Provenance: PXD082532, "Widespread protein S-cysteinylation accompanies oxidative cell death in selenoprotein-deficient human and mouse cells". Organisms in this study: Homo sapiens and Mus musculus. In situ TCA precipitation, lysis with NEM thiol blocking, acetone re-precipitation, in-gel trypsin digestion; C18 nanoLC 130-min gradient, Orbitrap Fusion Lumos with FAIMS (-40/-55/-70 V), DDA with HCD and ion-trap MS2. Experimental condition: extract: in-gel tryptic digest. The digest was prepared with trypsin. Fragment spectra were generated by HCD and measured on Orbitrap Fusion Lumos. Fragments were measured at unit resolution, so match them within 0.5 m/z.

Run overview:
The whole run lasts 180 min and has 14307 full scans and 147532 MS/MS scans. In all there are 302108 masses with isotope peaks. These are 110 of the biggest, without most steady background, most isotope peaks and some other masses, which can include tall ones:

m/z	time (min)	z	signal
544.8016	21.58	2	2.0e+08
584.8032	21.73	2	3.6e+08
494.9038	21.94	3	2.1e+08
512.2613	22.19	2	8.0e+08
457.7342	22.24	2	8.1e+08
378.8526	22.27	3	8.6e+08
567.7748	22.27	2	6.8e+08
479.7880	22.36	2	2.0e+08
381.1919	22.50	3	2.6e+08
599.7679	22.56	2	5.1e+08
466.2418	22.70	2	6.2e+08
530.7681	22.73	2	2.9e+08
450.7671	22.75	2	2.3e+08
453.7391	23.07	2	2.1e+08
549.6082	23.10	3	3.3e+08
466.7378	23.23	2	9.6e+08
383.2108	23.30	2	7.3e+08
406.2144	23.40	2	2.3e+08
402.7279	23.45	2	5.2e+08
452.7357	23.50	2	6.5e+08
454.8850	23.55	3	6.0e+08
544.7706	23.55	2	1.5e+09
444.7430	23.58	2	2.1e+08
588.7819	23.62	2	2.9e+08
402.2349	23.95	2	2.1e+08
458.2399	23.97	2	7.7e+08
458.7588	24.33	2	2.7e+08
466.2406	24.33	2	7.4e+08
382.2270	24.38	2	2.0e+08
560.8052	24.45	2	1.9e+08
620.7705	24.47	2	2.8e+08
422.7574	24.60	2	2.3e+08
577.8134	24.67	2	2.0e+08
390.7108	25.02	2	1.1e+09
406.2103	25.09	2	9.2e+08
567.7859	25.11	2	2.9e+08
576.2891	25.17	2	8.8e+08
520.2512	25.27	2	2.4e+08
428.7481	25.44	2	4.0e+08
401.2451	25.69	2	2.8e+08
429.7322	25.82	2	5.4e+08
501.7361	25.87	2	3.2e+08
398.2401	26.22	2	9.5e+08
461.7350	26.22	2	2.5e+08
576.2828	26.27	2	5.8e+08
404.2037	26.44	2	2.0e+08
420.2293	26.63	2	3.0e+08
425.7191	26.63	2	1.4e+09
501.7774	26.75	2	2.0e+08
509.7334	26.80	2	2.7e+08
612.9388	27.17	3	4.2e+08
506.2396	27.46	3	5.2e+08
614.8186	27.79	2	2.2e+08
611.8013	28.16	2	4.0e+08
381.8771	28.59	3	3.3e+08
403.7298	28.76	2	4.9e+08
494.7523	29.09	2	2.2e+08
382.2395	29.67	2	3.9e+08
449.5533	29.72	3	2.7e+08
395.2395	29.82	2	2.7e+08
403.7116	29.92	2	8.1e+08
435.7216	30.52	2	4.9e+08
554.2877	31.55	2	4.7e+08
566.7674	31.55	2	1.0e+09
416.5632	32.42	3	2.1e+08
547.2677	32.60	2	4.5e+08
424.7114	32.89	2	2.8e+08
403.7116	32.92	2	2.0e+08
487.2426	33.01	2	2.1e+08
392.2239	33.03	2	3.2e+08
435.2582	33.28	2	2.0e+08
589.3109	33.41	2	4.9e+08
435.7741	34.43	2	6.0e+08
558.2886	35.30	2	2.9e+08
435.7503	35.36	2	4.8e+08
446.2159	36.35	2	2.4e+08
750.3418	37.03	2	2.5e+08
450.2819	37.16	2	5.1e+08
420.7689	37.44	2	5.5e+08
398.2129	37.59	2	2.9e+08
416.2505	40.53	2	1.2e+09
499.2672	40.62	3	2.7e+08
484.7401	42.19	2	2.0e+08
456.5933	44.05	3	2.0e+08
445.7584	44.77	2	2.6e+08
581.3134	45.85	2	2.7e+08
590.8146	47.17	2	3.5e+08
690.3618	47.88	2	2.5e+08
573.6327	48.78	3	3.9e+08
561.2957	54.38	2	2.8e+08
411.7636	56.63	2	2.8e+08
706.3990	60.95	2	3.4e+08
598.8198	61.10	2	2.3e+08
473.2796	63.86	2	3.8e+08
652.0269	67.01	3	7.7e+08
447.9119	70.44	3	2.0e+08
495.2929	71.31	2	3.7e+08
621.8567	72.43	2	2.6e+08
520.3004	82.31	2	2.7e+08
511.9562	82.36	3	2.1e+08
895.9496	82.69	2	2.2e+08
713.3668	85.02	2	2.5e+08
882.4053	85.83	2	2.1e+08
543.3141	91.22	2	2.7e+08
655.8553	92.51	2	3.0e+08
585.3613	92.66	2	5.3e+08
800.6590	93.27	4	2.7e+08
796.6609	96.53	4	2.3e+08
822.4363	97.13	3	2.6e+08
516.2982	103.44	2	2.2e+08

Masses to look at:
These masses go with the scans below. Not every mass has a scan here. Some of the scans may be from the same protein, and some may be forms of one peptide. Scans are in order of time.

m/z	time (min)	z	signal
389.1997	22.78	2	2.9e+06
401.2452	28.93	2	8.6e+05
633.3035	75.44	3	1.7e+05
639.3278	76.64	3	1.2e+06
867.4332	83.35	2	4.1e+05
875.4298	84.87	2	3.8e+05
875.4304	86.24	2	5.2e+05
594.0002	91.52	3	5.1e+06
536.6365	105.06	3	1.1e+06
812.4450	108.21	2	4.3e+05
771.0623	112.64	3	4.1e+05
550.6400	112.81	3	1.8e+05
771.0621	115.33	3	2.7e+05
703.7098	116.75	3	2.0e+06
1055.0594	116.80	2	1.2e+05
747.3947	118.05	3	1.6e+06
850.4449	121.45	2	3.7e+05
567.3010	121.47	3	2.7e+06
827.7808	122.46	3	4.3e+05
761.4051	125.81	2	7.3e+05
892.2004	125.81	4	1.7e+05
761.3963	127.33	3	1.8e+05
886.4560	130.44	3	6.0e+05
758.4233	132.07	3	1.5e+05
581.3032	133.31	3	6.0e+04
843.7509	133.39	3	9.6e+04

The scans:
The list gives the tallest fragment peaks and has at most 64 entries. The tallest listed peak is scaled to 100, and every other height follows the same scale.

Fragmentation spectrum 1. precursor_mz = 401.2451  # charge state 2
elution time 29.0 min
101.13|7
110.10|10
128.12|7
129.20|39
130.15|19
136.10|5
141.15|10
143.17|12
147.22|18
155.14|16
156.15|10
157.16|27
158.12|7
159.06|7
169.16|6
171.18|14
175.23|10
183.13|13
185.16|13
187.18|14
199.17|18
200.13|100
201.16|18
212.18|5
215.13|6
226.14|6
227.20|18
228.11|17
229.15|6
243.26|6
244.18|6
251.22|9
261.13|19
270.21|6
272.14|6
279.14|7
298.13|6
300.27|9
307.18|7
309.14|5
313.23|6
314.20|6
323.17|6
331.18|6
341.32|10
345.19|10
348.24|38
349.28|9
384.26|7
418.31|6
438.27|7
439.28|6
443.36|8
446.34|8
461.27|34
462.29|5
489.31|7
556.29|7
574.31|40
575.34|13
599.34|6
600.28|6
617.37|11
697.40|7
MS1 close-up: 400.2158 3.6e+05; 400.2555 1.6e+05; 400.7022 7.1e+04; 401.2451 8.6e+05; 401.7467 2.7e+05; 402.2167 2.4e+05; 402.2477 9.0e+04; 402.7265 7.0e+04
Peaks accounted for:
200.13: a2
574.31: y5
129.20: y1-H2O
348.24: y3
461.27: y4
261.13: y2
147.22: y1
228.11: b2
575.34: y5 M+1
341.32: b3
556.29: y5-H2O
244.18: y2-NH3
323.17: b3-H2O
331.18: y3-NH3
313.23: a3
462.29: y4 M+1
Peptide call: NIILSNK
Est. probability: 95%

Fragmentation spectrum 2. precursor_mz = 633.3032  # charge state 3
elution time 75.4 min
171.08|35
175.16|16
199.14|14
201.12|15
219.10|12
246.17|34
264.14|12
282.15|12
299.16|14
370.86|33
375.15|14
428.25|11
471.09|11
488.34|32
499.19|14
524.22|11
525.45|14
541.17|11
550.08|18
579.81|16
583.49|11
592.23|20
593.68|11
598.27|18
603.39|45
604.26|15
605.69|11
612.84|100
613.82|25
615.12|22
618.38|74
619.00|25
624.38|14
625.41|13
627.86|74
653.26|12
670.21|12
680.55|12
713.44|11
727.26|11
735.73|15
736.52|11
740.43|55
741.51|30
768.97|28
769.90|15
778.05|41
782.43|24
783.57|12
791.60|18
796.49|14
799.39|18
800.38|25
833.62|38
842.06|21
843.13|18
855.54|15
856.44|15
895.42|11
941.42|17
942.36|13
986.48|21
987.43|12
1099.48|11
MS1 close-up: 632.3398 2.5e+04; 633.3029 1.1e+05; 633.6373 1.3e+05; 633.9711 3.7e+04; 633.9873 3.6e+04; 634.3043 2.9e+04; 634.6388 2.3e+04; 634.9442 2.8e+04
Peaks accounted for: no ion series assigned
Peptide call: no peptide assigned

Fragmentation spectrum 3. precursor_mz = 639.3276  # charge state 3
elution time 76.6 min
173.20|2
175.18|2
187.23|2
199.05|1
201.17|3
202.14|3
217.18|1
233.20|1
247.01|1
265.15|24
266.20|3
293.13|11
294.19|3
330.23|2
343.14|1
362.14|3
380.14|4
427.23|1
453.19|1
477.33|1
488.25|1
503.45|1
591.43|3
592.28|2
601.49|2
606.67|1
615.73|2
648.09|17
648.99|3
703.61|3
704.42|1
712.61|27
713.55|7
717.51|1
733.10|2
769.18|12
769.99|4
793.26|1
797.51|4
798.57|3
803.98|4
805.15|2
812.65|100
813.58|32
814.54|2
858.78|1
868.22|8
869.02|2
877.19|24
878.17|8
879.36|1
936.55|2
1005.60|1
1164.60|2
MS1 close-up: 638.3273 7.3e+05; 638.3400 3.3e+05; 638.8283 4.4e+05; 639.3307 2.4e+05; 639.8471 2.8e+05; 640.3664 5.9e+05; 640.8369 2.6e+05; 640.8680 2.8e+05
Peaks accounted for:
812.65: y13++
712.61: y11++
265.15: a2
877.19: y14++
648.09: y10++
769.18: y12++
293.13: b2
380.14: b3
797.51: y7
591.43: y9++
703.61: y11-H2O++
362.14: b3-H2O
601.49: y5
Peptide call: YESLELC[+125.0477]RPVLQQGR
Est. probability: 99%

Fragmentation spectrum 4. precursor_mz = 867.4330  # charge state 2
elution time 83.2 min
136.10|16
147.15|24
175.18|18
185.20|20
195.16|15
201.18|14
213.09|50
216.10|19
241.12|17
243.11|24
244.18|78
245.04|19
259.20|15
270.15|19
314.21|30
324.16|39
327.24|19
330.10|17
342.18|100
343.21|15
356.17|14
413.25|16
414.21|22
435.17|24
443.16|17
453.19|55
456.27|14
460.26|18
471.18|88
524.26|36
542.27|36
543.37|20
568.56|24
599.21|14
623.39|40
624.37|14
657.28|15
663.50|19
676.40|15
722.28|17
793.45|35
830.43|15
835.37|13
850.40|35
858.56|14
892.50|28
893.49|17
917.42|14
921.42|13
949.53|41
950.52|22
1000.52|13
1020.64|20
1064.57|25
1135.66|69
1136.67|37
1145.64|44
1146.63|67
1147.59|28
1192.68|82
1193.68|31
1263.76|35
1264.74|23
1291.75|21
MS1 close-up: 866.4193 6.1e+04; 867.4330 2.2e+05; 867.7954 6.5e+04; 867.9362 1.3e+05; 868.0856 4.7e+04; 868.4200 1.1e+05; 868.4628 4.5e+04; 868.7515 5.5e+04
Peaks accounted for:
342.18: b3
471.18: b4
1192.68: y12
244.18: y2
1135.66: y11
453.19: b4-H2O
213.09: b2
324.16: b3-H2O
1136.67: y11 M+1
524.26: b5-H2O
542.27: b5
850.40: b9-H2O
1263.76: y13
1193.68: y12 M+1
314.21: a3
147.15: y1
568.56: y11++
1264.74: y13 M+1
414.21: y4
1020.64: y10-H2O
185.20: a2
543.37: y5
443.16: a4
195.16: b2-H2O
599.21: b6
858.56: p-H2O++
Peptide call: [+26.0157]-EGEEAGPGDPLLEAVPK
Est. probability: 85%

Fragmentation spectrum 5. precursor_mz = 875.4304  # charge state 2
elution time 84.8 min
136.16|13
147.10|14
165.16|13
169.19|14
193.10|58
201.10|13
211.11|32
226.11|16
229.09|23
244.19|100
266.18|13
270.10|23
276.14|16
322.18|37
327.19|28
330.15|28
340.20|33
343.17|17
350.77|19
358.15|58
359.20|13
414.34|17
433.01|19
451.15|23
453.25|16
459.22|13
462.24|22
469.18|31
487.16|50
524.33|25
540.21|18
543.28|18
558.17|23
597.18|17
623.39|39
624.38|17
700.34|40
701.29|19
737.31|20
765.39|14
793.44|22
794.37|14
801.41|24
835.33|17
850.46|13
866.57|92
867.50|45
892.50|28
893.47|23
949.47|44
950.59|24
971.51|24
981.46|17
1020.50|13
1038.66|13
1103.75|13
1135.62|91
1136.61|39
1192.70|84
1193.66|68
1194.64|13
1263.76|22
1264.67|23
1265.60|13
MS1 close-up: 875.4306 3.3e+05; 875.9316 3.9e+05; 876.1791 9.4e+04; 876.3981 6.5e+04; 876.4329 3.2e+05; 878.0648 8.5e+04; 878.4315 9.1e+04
Against scan 4, this peptide measures about 15.99 Da heavier. The peaks in common include that scan's y1, y2, y4, y5, y11, y12 and y13. Moved by the same mass: scan 4's b2 to 229.09, b3 to 358.15, b4 to 487.16, b5 to 558.17.
Peaks accounted for:
244.19: y2
1135.62: y11
1192.70: y12
1193.66: y12 M+1
358.15: b3
487.16: b4
1136.61: y11 M+1
340.20: b3-H2O
211.11: b2-H2O
469.18: b4-H2O
330.15: a3
229.09: b2
558.17: b5
1263.76: y13
540.21: b5-H2O
543.28: y5
597.18: b6-H2O or y12++
414.34: y4
981.46: b10 or y9
343.17: y3
226.11: y2-H2O
147.10: y1
359.20: b3 M+1
459.22: a4
201.10: a2
1038.66: y10
Peptide call: [+42.0106]-EGEEAGPGDPLLEAVPK
Est. probability: 70%

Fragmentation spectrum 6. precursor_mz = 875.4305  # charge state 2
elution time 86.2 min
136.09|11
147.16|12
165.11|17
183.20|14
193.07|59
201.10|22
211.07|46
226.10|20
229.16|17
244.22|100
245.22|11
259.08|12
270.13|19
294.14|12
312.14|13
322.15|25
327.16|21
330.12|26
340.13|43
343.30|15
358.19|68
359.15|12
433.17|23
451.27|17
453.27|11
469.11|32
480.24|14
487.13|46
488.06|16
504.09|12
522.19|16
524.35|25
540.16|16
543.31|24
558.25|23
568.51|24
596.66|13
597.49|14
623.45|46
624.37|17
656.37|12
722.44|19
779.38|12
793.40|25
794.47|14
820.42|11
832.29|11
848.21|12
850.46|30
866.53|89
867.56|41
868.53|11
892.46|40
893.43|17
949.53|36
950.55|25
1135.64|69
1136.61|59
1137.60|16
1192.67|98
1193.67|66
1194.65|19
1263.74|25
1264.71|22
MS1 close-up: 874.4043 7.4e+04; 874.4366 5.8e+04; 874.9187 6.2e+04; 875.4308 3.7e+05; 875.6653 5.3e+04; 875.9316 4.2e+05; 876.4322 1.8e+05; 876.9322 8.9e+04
Against scan 4, the neutral mass is about 16.00 Da heavier. The peaks in common include that scan's y1, y2, y5, y11, y11++, y12 and y13. Moved by the same mass: that scan's b2 to 229.16, b3 to 358.19, b4 to 487.13, b5 to 558.25.
Peaks accounted for:
244.22: y2
1192.67: y12
1135.64: y11
358.19: b3
1193.67: y12 M+1
1136.61: y11 M+1
487.13: b4
211.07: b2-H2O
340.13: b3-H2O
469.11: b4-H2O
330.12: a3
1263.74: y13
543.31: y5
568.51: y11++
558.25: b5
201.10: a2
1264.71: y13 M+1
226.10: y2-H2O
229.16: b2
540.16: b5-H2O
488.06: b4 M+1
343.30: y3
359.15: b3 M+1
656.37: y6
147.16: y1
Peptide call: [+42.0106]-EGEEAGPGDPLLEAVPK
Est. probability: 70%

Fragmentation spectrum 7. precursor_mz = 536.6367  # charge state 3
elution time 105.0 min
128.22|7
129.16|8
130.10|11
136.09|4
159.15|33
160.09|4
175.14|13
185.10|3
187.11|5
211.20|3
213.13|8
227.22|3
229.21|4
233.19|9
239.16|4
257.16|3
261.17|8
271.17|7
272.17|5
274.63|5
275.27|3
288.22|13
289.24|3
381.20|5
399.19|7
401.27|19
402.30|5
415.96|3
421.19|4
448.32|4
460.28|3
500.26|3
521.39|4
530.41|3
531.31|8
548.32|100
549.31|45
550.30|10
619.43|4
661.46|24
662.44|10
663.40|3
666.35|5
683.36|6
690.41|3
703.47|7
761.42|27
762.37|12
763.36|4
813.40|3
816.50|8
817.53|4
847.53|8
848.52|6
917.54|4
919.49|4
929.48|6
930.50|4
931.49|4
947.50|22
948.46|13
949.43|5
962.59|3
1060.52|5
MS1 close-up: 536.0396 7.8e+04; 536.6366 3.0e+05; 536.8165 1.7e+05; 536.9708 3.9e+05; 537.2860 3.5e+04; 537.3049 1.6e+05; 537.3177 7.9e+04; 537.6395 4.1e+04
Peaks accounted for:
548.32: y4
159.15: imm(W)
761.42: b7
661.46: y5
947.50: b8
401.27: y3
948.46: b8 M+1
175.14: y1
288.22: y2
762.37: b7 M+1
847.53: y6
271.17: y2-NH3
929.48: b8-H2O
1060.52: b9
402.30: y3 M+1
381.20: b7++
448.32: b4
136.09: imm(Y)
257.16: a3
211.20: b2-NH3
962.59: y7
Peptide call: KVGYTPDWIFLLR
Est. probability: 99%

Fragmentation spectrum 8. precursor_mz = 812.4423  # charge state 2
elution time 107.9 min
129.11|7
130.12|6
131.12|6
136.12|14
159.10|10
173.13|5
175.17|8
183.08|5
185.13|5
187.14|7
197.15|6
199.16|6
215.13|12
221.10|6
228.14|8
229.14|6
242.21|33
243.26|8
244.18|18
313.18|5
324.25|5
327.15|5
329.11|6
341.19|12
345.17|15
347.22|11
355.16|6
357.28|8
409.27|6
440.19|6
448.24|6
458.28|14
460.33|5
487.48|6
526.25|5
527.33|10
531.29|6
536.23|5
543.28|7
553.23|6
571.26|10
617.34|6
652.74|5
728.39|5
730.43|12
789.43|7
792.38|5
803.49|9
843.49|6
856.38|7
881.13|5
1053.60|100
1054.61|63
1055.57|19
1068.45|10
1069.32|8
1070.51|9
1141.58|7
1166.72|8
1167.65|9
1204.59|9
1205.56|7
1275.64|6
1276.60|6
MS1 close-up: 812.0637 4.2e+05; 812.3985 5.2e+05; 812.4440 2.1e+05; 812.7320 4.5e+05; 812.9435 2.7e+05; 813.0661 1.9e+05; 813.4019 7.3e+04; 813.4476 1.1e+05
Peaks accounted for:
1053.60: y8
1054.61: y8 M+1
458.28: b4
730.43: y5
215.13: b2
571.26: b5
527.33: y8++
803.49: p-H2O++
175.17: y1
1166.72: y9
543.28: a5
187.14: a2
440.19: b4-H2O
197.15: b2-H2O
617.34: y4
843.49: y6
313.18: b3-NH3
Peptide call: LTDQLPLIIVC[+125.0477]DR
Est. probability: 99%

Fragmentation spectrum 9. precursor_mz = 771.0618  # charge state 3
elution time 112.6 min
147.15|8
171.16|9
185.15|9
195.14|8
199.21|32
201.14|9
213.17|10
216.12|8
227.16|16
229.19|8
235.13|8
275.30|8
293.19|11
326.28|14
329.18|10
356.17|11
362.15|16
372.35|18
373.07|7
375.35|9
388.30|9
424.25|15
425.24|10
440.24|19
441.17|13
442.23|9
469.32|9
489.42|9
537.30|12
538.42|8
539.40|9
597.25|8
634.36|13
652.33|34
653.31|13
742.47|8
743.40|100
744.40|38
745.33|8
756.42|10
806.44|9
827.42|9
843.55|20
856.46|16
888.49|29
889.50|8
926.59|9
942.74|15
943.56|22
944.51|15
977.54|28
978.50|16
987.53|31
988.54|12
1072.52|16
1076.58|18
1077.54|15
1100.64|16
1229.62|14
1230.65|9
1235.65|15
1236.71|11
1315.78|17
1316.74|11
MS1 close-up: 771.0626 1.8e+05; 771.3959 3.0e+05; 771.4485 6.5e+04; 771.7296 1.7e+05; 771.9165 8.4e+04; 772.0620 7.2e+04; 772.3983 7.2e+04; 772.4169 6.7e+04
Peaks accounted for:
743.40: y6
744.40: y6 M+1
652.33: b7
977.54: b10
943.56: y8
1076.58: b11
372.35: y6++
1072.52: y9
978.50: b10 M+1
856.46: y7
1235.65: y10
1077.54: b11 M+1
424.25: b5
653.31: b7 M+1
634.36: b7-H2O
537.30: b6
1236.71: y10 M+1
213.17: b2
185.15: a2
489.42: b10++
388.30: y3
195.14: b2-H2O
147.15: y1
275.30: y2
Peptide call: [+42.0106]-LGPGGLDPVEVYESLPEELQK
Est. probability: 75%

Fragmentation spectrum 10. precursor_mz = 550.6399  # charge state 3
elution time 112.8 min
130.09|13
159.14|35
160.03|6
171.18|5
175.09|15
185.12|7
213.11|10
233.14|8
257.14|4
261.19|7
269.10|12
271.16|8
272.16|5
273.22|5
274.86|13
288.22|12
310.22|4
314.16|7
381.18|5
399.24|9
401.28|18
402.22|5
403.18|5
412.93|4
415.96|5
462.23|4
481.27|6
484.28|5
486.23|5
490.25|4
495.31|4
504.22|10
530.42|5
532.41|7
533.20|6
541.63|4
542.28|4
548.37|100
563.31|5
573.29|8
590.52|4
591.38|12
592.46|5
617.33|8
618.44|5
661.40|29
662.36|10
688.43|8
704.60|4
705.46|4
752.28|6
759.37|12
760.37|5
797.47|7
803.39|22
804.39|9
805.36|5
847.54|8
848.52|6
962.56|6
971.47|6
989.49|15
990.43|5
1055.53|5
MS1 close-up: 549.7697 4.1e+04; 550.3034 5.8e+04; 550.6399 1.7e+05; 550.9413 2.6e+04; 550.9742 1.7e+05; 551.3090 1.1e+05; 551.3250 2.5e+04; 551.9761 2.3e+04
Against scan 7, this peptide measures about 42.01 Da heavier. Shared peaks include that scan's y1, y2, y3, y4, y5, y6 and y7. Moved by the same mass: that scan's b4 to 490.25, b7 to 803.39, b8 to 989.49.
Peaks accounted for:
548.37: y4
159.14: imm(W)
661.40: y5
803.39: b7
401.28: y3
175.09: y1
989.49: b8
274.86: y4++
591.38: b5
288.22: y2
804.39: b7 M+1
688.43: b6
573.29: b5-H2O
271.16: y2-NH3
847.54: y6
971.47: b8-H2O
962.56: y7
592.46: b5 M+1
171.18: b1
563.31: a5
990.43: b8 M+1
490.25: b4
310.22: b3-NH3
495.31: b8++
Peptide call: [+42.0106]-KVGYTPDWIFLLR
Est. probability: 85%

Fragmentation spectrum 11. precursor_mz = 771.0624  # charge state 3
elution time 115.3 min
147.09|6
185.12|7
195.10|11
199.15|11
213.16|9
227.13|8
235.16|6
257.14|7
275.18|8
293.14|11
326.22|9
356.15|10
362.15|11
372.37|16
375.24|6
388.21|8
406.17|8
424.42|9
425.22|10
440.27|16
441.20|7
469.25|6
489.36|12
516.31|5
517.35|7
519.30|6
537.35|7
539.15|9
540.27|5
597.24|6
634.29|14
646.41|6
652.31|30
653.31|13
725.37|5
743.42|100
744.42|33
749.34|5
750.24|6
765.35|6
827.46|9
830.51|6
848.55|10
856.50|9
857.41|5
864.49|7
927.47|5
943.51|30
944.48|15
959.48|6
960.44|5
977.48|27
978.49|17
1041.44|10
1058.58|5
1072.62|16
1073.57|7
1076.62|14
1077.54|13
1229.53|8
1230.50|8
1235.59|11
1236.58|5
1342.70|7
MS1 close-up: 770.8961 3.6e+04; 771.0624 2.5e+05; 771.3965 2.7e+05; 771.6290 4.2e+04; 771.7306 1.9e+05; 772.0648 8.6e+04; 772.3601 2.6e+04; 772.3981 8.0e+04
Peaks accounted for:
743.42: y6
744.42: y6 M+1
943.51: y8
652.31: b7
977.48: b10
978.49: b10 M+1
372.37: y6++
1072.62: y9
634.29: b7-H2O
1076.62: b11
653.31: b7 M+1
489.36: b10++
195.10: b2-H2O
1235.59: y10
293.14: b3-NH3
848.55: b9
856.50: y7
213.16: b2
539.15: b11++
406.17: b5-H2O
275.18: y2
388.21: y3
257.14: y2-H2O
185.12: a2
517.35: y4
537.35: b6
1073.57: y9 M+1
646.41: y5
959.48: b10-H2O
147.09: y1
519.30: b6-H2O
857.41: y7 M+1
725.37: y6-H2O
1236.58: y10 M+1
1058.58: b11-H2O
749.34: b8
Peptide call: [+42.0106]-LGPGGLDPVEVYESLPEELQK
Est. probability: 40%

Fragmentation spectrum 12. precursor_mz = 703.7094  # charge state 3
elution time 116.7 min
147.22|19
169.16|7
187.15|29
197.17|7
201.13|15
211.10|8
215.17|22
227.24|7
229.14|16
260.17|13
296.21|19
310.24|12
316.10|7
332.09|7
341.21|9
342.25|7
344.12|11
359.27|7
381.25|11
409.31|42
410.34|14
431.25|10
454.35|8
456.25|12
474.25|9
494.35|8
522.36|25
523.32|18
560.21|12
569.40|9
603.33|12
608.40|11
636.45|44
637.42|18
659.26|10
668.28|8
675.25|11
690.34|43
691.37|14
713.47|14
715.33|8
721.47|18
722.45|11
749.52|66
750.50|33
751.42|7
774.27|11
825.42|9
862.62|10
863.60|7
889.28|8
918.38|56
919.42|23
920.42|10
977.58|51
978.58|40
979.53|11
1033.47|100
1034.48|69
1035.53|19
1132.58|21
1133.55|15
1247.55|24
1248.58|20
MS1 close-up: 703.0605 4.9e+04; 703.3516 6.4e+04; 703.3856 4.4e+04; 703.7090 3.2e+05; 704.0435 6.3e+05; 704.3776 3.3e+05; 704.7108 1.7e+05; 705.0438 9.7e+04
Peaks accounted for:
1033.47: y8
1034.48: y8 M+1
749.52: b8
918.38: y7
977.58: b10
636.45: b7
690.34: y6
409.31: b4
978.58: b10 M+1
750.50: b8 M+1
522.36: b5
1247.55: y10
919.42: y7 M+1
1132.58: y9
1248.58: y10 M+1
147.22: y1
721.47: a8
637.42: b7 M+1
1133.55: y9 M+1
691.37: y6 M+1
410.34: b4 M+1
260.17: y2
603.33: y5
310.24: b3
456.25: y4-H2O
608.40: a7
862.62: b9
474.25: y4
341.21: y3-H2O
211.10: b2
494.35: a5
863.60: b9 M+1
359.27: y3
Peptide call: LPVVIGGLLDVDC[+125.0477]SEDVIK
Est. probability: 99%

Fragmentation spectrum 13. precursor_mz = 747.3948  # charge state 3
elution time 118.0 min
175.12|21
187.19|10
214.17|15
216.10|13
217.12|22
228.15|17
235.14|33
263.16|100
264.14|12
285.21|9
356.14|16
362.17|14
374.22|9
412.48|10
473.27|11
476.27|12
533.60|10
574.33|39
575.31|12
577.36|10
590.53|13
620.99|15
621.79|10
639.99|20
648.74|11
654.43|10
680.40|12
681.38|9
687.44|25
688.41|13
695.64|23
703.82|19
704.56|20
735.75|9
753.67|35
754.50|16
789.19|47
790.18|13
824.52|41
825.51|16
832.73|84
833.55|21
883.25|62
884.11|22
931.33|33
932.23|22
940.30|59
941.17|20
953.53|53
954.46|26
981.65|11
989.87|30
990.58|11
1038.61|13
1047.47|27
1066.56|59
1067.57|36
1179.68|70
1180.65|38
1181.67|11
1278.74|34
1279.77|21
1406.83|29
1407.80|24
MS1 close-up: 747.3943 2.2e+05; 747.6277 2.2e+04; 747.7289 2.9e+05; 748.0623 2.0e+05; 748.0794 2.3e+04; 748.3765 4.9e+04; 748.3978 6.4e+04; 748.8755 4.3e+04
Peaks accounted for:
263.16: b2
832.73: y15++
1179.68: y10
883.25: y16++
940.30: y17++
1066.56: y9
953.53: y8
789.19: y14++
824.52: y7
574.33: y5
1180.65: y10 M+1
1067.57: y9 M+1
753.67: y13++
1278.74: y11
235.14: a2
989.87: y18++
1406.83: y12
1047.47: y19++
954.46: y8 M+1
687.44: y6
1407.80: y12 M+1
175.12: y1
1279.77: y11 M+1
639.99: y11++
703.82: y12++
825.51: y7 M+1
362.17: b3
688.41: y6 M+1
590.53: y10++
575.31: y5 M+1
476.27: b4
577.36: b5
Peptide call: FDVNTSAVQVLIEHIGNLDR
Est. probability: 99%

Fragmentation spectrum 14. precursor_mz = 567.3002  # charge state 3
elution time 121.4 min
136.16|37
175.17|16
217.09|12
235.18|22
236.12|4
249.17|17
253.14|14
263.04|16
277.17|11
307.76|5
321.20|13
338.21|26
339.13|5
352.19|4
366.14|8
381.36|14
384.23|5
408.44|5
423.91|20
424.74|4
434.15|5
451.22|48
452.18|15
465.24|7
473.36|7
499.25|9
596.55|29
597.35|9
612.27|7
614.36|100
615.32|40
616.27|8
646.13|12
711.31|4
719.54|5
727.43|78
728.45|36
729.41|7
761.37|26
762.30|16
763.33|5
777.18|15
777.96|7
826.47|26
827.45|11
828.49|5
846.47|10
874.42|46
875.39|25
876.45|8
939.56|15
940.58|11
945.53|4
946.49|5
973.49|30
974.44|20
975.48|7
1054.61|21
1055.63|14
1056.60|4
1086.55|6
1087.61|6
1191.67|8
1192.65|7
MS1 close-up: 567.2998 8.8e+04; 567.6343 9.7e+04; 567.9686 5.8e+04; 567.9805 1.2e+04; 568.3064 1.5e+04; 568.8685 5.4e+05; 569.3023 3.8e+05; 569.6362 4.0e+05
Peaks accounted for:
614.36: y4
727.43: y5
451.22: y3
874.42: b7
615.32: y4 M+1
136.16: imm(Y)
728.45: y5 M+1
973.49: b8
596.55: y9++
761.37: b6
826.47: y6
338.21: y2
875.39: b7 M+1
235.18: a2
1054.61: y8
974.44: b8 M+1
263.04: b2
175.17: y1
762.30: b6 M+1
777.18: y12++
939.56: y7
452.18: y3 M+1
1055.63: y8 M+1
381.36: b6++
321.20: y2-NH3
646.13: y10++
940.58: y7 M+1
827.45: y6 M+1
1191.67: y9
1086.55: b9
719.54: y11++
307.76: y4++
Peptide call: FDFVHDLVLYLYR
Est. probability: 99%

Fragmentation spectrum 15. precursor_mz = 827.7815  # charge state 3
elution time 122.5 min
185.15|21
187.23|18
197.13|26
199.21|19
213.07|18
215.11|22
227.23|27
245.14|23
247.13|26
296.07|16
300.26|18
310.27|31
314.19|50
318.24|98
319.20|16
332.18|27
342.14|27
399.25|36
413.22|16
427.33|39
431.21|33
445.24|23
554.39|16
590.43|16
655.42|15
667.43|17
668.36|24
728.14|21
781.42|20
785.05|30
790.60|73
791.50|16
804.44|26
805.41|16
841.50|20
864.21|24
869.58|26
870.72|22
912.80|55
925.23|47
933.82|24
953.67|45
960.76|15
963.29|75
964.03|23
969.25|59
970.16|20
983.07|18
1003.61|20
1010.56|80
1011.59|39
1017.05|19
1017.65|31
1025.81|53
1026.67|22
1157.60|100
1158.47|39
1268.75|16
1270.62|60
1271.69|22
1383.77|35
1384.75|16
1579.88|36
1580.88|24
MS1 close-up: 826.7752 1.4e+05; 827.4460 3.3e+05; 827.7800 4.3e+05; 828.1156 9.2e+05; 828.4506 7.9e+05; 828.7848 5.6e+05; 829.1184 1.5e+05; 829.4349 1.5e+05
Peaks accounted for:
912.80: y8
1025.81: y9
314.19: b3
785.05: y21+++
1026.67: y9 M+1
215.11: a2 or b4++
841.50: y15++
655.42: b6-NH3
Peptide call: ELADENQTLKEANLLNAVIVQR
Est. probability: 90%

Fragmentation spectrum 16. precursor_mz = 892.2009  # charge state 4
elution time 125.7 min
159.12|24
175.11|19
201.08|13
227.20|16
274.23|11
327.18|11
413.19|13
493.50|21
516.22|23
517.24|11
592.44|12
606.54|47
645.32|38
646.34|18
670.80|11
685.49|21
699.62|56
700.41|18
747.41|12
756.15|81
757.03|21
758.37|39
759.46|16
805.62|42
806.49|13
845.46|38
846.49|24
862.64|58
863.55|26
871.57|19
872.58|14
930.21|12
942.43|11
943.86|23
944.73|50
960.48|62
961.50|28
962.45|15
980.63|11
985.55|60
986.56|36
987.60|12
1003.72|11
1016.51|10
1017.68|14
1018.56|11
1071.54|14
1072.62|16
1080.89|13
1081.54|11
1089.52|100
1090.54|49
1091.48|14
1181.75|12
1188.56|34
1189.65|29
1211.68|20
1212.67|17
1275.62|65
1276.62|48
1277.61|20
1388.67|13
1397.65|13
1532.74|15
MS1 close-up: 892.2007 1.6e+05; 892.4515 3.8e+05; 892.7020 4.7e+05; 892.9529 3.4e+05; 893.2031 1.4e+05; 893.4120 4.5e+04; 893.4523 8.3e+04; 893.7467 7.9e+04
Peaks accounted for:
1089.52: y8
756.15: b13++
1275.62: y10
960.48: y7
985.55: b9
862.64: b15++
699.62: b12++
1090.54: y8 M+1
1276.62: y10 M+1
606.54: b11++
805.62: b14++
758.37: y5
645.32: y4 or b6
845.46: y6
986.56: b9 M+1
1188.56: y9
961.50: y7 M+1
846.49: y6 M+1
159.12: imm(W)
943.86: b16++
516.22: y3
493.50: b9++
1211.68: b11
175.11: y1
871.57: b8
1212.67: b11 M+1
759.46: y5 M+1
1532.74: y13
1017.68: b17++
1071.54: y8-H2O
1397.65: b12
1388.67: y11
942.43: y7-H2O
Peptide call: AVVHTHLLNPEWLVNYFGSLSVEDSLEC[+125.0477]LR
Est. probability: 99%

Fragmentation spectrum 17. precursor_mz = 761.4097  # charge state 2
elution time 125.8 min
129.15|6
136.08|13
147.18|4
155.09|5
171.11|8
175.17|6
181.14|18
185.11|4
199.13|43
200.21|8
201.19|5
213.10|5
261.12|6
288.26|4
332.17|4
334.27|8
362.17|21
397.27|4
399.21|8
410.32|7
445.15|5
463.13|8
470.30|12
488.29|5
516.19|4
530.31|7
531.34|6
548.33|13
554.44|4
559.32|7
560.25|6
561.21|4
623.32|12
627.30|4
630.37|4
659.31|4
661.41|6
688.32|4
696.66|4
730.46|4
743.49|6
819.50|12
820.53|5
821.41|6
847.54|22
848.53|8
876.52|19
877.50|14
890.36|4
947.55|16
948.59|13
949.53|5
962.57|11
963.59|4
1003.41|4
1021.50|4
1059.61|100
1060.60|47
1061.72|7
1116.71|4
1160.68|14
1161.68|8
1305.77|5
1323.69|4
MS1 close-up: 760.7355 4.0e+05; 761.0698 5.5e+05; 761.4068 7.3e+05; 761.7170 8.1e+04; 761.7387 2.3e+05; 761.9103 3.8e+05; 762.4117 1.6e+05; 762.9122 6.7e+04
Relative to scan 10, the neutral mass is about 128.09 Da lighter. Recurring here: scan 10's y1, y2, y4, y5, y6 and y7. Shifted by that mass: scan 10's b4 to 362.17 (b3 here), b5 to 463.13 (b4 here), b6 to 560.25 (b5 here).
Peaks accounted for:
1059.61: y8
1060.60: y8 M+1
199.13: b2
847.54: y6
362.17: b3
181.14: b2-H2O
1160.68: y9
136.08: imm(Y)
548.33: y4
962.57: y7
334.27: a3
463.13: b4
171.11: a2
1161.68: y9 M+1
848.53: y6 M+1
661.41: y5
175.17: y1
560.25: b5
1305.77: y10-H2O
445.15: b4-H2O
1323.69: y10
963.59: y7 M+1
288.26: y2
Peptide call: [+42.0106]-VGYTPDWIFLLR
Est. probability: 85%

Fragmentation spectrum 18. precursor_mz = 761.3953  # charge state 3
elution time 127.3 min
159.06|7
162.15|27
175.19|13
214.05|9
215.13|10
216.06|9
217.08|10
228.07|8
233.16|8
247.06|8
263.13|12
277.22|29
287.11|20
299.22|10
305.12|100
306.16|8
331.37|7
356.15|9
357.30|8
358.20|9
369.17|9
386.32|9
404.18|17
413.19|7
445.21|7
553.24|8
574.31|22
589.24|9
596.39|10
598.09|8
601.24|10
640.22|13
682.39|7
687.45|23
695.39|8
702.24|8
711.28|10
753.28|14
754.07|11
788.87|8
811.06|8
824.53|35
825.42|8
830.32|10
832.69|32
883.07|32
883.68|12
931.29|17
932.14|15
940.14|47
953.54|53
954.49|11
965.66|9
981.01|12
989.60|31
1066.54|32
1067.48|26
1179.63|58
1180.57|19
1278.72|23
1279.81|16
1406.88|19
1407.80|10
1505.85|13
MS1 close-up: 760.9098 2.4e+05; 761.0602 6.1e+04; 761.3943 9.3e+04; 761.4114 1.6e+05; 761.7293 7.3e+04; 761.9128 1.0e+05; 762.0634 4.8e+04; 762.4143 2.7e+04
Compared with scan 13, the neutral mass is about 42.00 Da heavier. The peaks in common include scan 13's y11++, y12, y13++, y14++, y15++, y16++, y17++ and y18++. Moved by the same mass: that scan's b2 to 305.12, b3 to 404.18.
Peaks accounted for:
305.12: b2
1179.63: y10
953.54: y8
940.14: y17++
824.53: y7
883.07: y16++
832.69: y15++
1066.54: y9
989.60: y18++
277.22: a2
162.15: a1
1067.48: y9 M+1
687.45: y6
1278.72: y11
574.31: y5
287.11: b2-H2O
1180.57: y10 M+1
1406.88: y12
404.18: b3
1279.81: y11 M+1
753.28: y13++
175.19: y1
640.22: y11++
1505.85: y13
883.68: b16++
981.01: y18-NH3++ or y18-H2O++
954.49: y8 M+1
601.24: b5-H2O
1407.80: y12 M+1
589.24: y16+++
825.42: y7 M+1
788.87: y14++
413.19: y7++
Peptide call: [+42.0106]-FDVNTSAVQVLIEHIGNLDR
Est. probability: 75%

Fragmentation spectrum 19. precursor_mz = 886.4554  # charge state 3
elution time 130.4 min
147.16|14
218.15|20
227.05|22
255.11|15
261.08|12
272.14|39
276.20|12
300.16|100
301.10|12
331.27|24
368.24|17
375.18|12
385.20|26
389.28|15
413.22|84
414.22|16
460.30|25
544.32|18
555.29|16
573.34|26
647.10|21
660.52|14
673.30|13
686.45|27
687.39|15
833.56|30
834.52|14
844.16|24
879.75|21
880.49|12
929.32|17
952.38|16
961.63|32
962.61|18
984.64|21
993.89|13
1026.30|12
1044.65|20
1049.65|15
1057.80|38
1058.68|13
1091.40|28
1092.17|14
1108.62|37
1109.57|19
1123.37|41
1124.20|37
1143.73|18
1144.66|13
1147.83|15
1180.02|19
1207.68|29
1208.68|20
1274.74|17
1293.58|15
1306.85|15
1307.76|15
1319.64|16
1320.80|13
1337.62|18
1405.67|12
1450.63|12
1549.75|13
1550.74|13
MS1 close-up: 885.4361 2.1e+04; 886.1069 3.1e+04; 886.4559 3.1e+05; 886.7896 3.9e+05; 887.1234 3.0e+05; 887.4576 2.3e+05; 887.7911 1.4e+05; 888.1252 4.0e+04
Peaks accounted for:
300.16: b2
413.22: b3
1123.37: y19++
272.14: a2
1057.80: y18++
1108.62: y9
961.63: y8
833.56: y7
1207.68: y10
686.45: y6
573.34: y5
385.20: a3
460.30: y4
844.16: y14++
331.27: y3
879.75: y15++
218.15: y2
1208.68: y10 M+1
1109.57: y9 M+1
1180.02: y20++
1337.62: b11
962.61: y8 M+1
544.32: b4
929.32: y16++
414.22: b3 M+1
1319.64: b11-H2O
687.39: y6 M+1
660.52: b11-H2O++
147.16: y1
834.52: y7 M+1
673.30: b5
1550.74: b13 M+1
1549.75: b13
880.49: p-H2O+++
1450.63: b12
Peptide call: C[+125.0477]ALMEQVAHQTIVM[+15.9949]QFILELAK
Est. probability: 99%

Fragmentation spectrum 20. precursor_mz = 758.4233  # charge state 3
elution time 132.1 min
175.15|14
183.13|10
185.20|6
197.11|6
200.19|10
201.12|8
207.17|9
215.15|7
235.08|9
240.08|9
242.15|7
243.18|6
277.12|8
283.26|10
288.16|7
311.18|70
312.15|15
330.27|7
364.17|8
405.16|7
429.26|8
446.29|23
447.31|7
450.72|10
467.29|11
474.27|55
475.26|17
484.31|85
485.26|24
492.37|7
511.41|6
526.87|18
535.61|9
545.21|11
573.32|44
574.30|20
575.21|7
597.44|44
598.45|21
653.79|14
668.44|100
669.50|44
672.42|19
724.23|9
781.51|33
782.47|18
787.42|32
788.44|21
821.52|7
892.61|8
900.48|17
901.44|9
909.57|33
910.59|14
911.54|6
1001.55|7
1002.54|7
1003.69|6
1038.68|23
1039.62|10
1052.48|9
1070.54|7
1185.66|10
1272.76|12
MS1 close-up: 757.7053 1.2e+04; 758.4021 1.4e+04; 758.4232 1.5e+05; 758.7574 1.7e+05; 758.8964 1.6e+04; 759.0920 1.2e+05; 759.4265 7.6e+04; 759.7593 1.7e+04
Peaks accounted for:
668.44: y6
484.31: y4
311.18: b3
474.27: b4
573.32: b5
597.44: y5
669.50: y6 M+1
909.57: y8
781.51: y7
787.42: b7
485.26: y4 M+1
446.29: a4
1038.68: y9
598.45: y5 M+1
788.44: b7 M+1
574.30: b5 M+1
672.42: b6
782.47: y7 M+1
475.26: b4 M+1
900.48: b8
910.59: y8 M+1
175.15: y1
1272.76: y11
467.29: y4-NH3
183.13: b2
1039.62: y9 M+1
283.26: a3
450.72: b8++
1185.66: y10
901.44: b8 M+1
892.61: y8-NH3
288.16: y2
1070.54: b10-H2O
1001.55: b9
Peptide call: [+26.0157]-VGQYVVDLTSFEQLALPVLR
Est. probability: 90%

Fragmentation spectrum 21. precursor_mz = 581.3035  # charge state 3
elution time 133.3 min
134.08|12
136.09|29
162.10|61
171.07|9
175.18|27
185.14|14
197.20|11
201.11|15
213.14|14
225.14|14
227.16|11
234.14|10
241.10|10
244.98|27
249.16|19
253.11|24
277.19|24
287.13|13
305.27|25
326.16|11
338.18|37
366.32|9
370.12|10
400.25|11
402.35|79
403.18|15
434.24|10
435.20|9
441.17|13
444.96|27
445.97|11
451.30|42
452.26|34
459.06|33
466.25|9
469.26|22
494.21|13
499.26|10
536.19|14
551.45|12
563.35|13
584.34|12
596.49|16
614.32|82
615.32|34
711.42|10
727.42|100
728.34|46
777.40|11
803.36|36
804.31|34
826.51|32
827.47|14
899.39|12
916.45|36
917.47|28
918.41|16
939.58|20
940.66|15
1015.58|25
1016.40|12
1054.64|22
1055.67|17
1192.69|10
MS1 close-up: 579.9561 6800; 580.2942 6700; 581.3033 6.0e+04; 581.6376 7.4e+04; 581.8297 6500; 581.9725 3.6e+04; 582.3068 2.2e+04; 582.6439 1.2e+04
Relative to scan 14, the neutral mass is about 42.01 Da heavier. Shared peaks include scan 14's y3, y4, y5, y6, y7, y8, y9++ and y12++. Shifted by that mass, divided by the ion's charge: that scan's b2 to 305.27, b6 to 803.36, b6++ to 402.35, b7 to 916.45, b8 to 1015.58.
Peaks accounted for:
727.42: y5
614.32: y4
402.35: b6++
162.10: a1
728.34: y5 M+1
451.30: y3
338.18: y2
803.36: b6
916.45: b7
615.32: y4 M+1
459.06: b7++
826.51: y6
136.09: imm(Y)
175.18: y1
305.27: b2
1015.58: b8
277.19: a2
1054.64: y8
939.58: y7
1055.67: y8 M+1
596.49: y9++
940.66: y7 M+1
827.47: y6 M+1
287.13: b2-H2O
1016.40: b8 M+1
777.40: y12++
499.26: b8-H2O++
434.24: b3-H2O or y3-NH3
Peptide call: [+42.0106]-FDFVHDLVLYLYR
Est. probability: 70%

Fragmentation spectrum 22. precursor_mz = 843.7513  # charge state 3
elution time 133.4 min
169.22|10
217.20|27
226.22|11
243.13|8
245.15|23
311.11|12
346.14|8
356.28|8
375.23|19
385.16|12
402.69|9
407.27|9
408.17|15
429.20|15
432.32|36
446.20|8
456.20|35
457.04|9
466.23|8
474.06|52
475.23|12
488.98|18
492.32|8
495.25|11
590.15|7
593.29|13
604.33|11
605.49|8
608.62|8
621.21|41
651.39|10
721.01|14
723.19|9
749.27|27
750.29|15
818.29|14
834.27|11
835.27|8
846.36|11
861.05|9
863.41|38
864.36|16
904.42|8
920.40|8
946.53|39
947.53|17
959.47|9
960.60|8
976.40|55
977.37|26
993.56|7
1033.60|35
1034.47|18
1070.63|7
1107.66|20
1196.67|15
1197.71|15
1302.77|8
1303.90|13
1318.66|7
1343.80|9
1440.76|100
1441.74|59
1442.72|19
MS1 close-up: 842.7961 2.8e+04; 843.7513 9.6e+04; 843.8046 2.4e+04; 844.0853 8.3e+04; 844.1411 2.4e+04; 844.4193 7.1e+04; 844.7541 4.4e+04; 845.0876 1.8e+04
Peaks accounted for:
1440.76: y12
1441.74: y12 M+1
976.40: b8
474.06: b4
621.21: b5
946.53: y8
863.41: b7
432.32: b7++
1033.60: y9
456.20: b4-H2O
749.27: b6
977.37: b8 M+1
1107.66: y19++
1034.47: y9 M+1
947.53: y8 M+1
864.36: b7 M+1
750.29: b6 M+1
1196.67: y10
721.01: y12++
385.16: b3-H2O
311.11: b5++
475.23: b4 M+1
834.27: y14++
846.36: b7-NH3
651.39: y5
959.47: b8-NH3
457.04: b4-H2O M+1
407.27: y3
1343.80: y11
446.20: a4
243.13: y2-NH3
Peptide call: C[+125.0477]SSAFQNLLPFYSPVVEDFIK
Est. probability: 99%

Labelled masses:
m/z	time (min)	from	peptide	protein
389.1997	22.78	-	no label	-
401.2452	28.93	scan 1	NIILSNK	LIG4
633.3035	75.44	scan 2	no label	-
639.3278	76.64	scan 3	YESLELC[+125.0477]RPVLQQGR	CLTC
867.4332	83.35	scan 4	[+26.0157]-EGEEAGPGDPLLEAVPK	CDC37
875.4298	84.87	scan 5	[+42.0106]-EGEEAGPGDPLLEAVPK (uncertain)	CDC37, if the peptide is right
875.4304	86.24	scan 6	[+42.0106]-EGEEAGPGDPLLEAVPK (uncertain)	CDC37, if the peptide is right
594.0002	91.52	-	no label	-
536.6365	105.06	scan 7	KVGYTPDWIFLLR	CLTC (or a close relative)
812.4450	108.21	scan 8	LTDQLPLIIVC[+125.0477]DR	CLTC (or a close relative)
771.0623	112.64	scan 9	[+42.0106]-LGPGGLDPVEVYESLPEELQK (uncertain)	CDC37, if the peptide is right
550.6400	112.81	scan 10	[+42.0106]-KVGYTPDWIFLLR	CLTC (or a close relative)
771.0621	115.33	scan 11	[+42.0106]-LGPGGLDPVEVYESLPEELQK (only a guess)	CDC37, if the peptide is right
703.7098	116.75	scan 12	LPVVIGGLLDVDC[+125.0477]SEDVIK	CLTC
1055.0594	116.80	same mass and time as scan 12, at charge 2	LPVVIGGLLDVDC[+125.0477]SEDVIK	CLTC
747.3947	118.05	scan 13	FDVNTSAVQVLIEHIGNLDR	CLTC
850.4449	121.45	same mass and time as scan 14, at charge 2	FDFVHDLVLYLYR	CLTC
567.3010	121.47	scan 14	FDFVHDLVLYLYR	CLTC
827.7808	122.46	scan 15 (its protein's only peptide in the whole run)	ELADENQTLKEANLLNAVIVQR	Nsfl1c (rests on one peptide)
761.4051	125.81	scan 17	[+42.0106]-VGYTPDWIFLLR	CLTC (or a close relative)
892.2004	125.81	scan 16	AVVHTHLLNPEWLVNYFGSLSVEDSLEC[+125.0477]LR	CLTC
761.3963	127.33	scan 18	[+42.0106]-FDVNTSAVQVLIEHIGNLDR (uncertain)	CLTC, if the peptide is right
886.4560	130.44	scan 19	C[+125.0477]ALMEQVAHQTIVM[+15.9949]QFILELAK	CDC37
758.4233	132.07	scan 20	[+26.0157]-VGQYVVDLTSFEQLALPVLR	NTPCR
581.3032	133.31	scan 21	[+42.0106]-FDFVHDLVLYLYR (uncertain)	CLTC, if the peptide is right
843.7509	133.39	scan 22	C[+125.0477]SSAFQNLLPFYSPVVEDFIK	SAAL1

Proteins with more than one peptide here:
- Scans 3, 7, 8, 10, 12, 13, 14, 16 and 17: 8 peptides of Clathrin heavy chain 1 (CLTC, Q00610, Homo sapiens). These scans cover residues 430-444, 507-519, 639-668, 768-793, 812-830 and 1075-1094 of its 1675 residues. 3 of the peptides could also come from a close relative. Scans 18 and 21 may belong here too.
- Scans 4 and 19: 2 peptides of Hsp90 co-chaperone Cdc37 (CDC37, Q16543, Homo sapiens). These scans cover residues 203-224 and 353-369 of its 378 residues. Scans 5, 6, 9 and 11 may belong here too.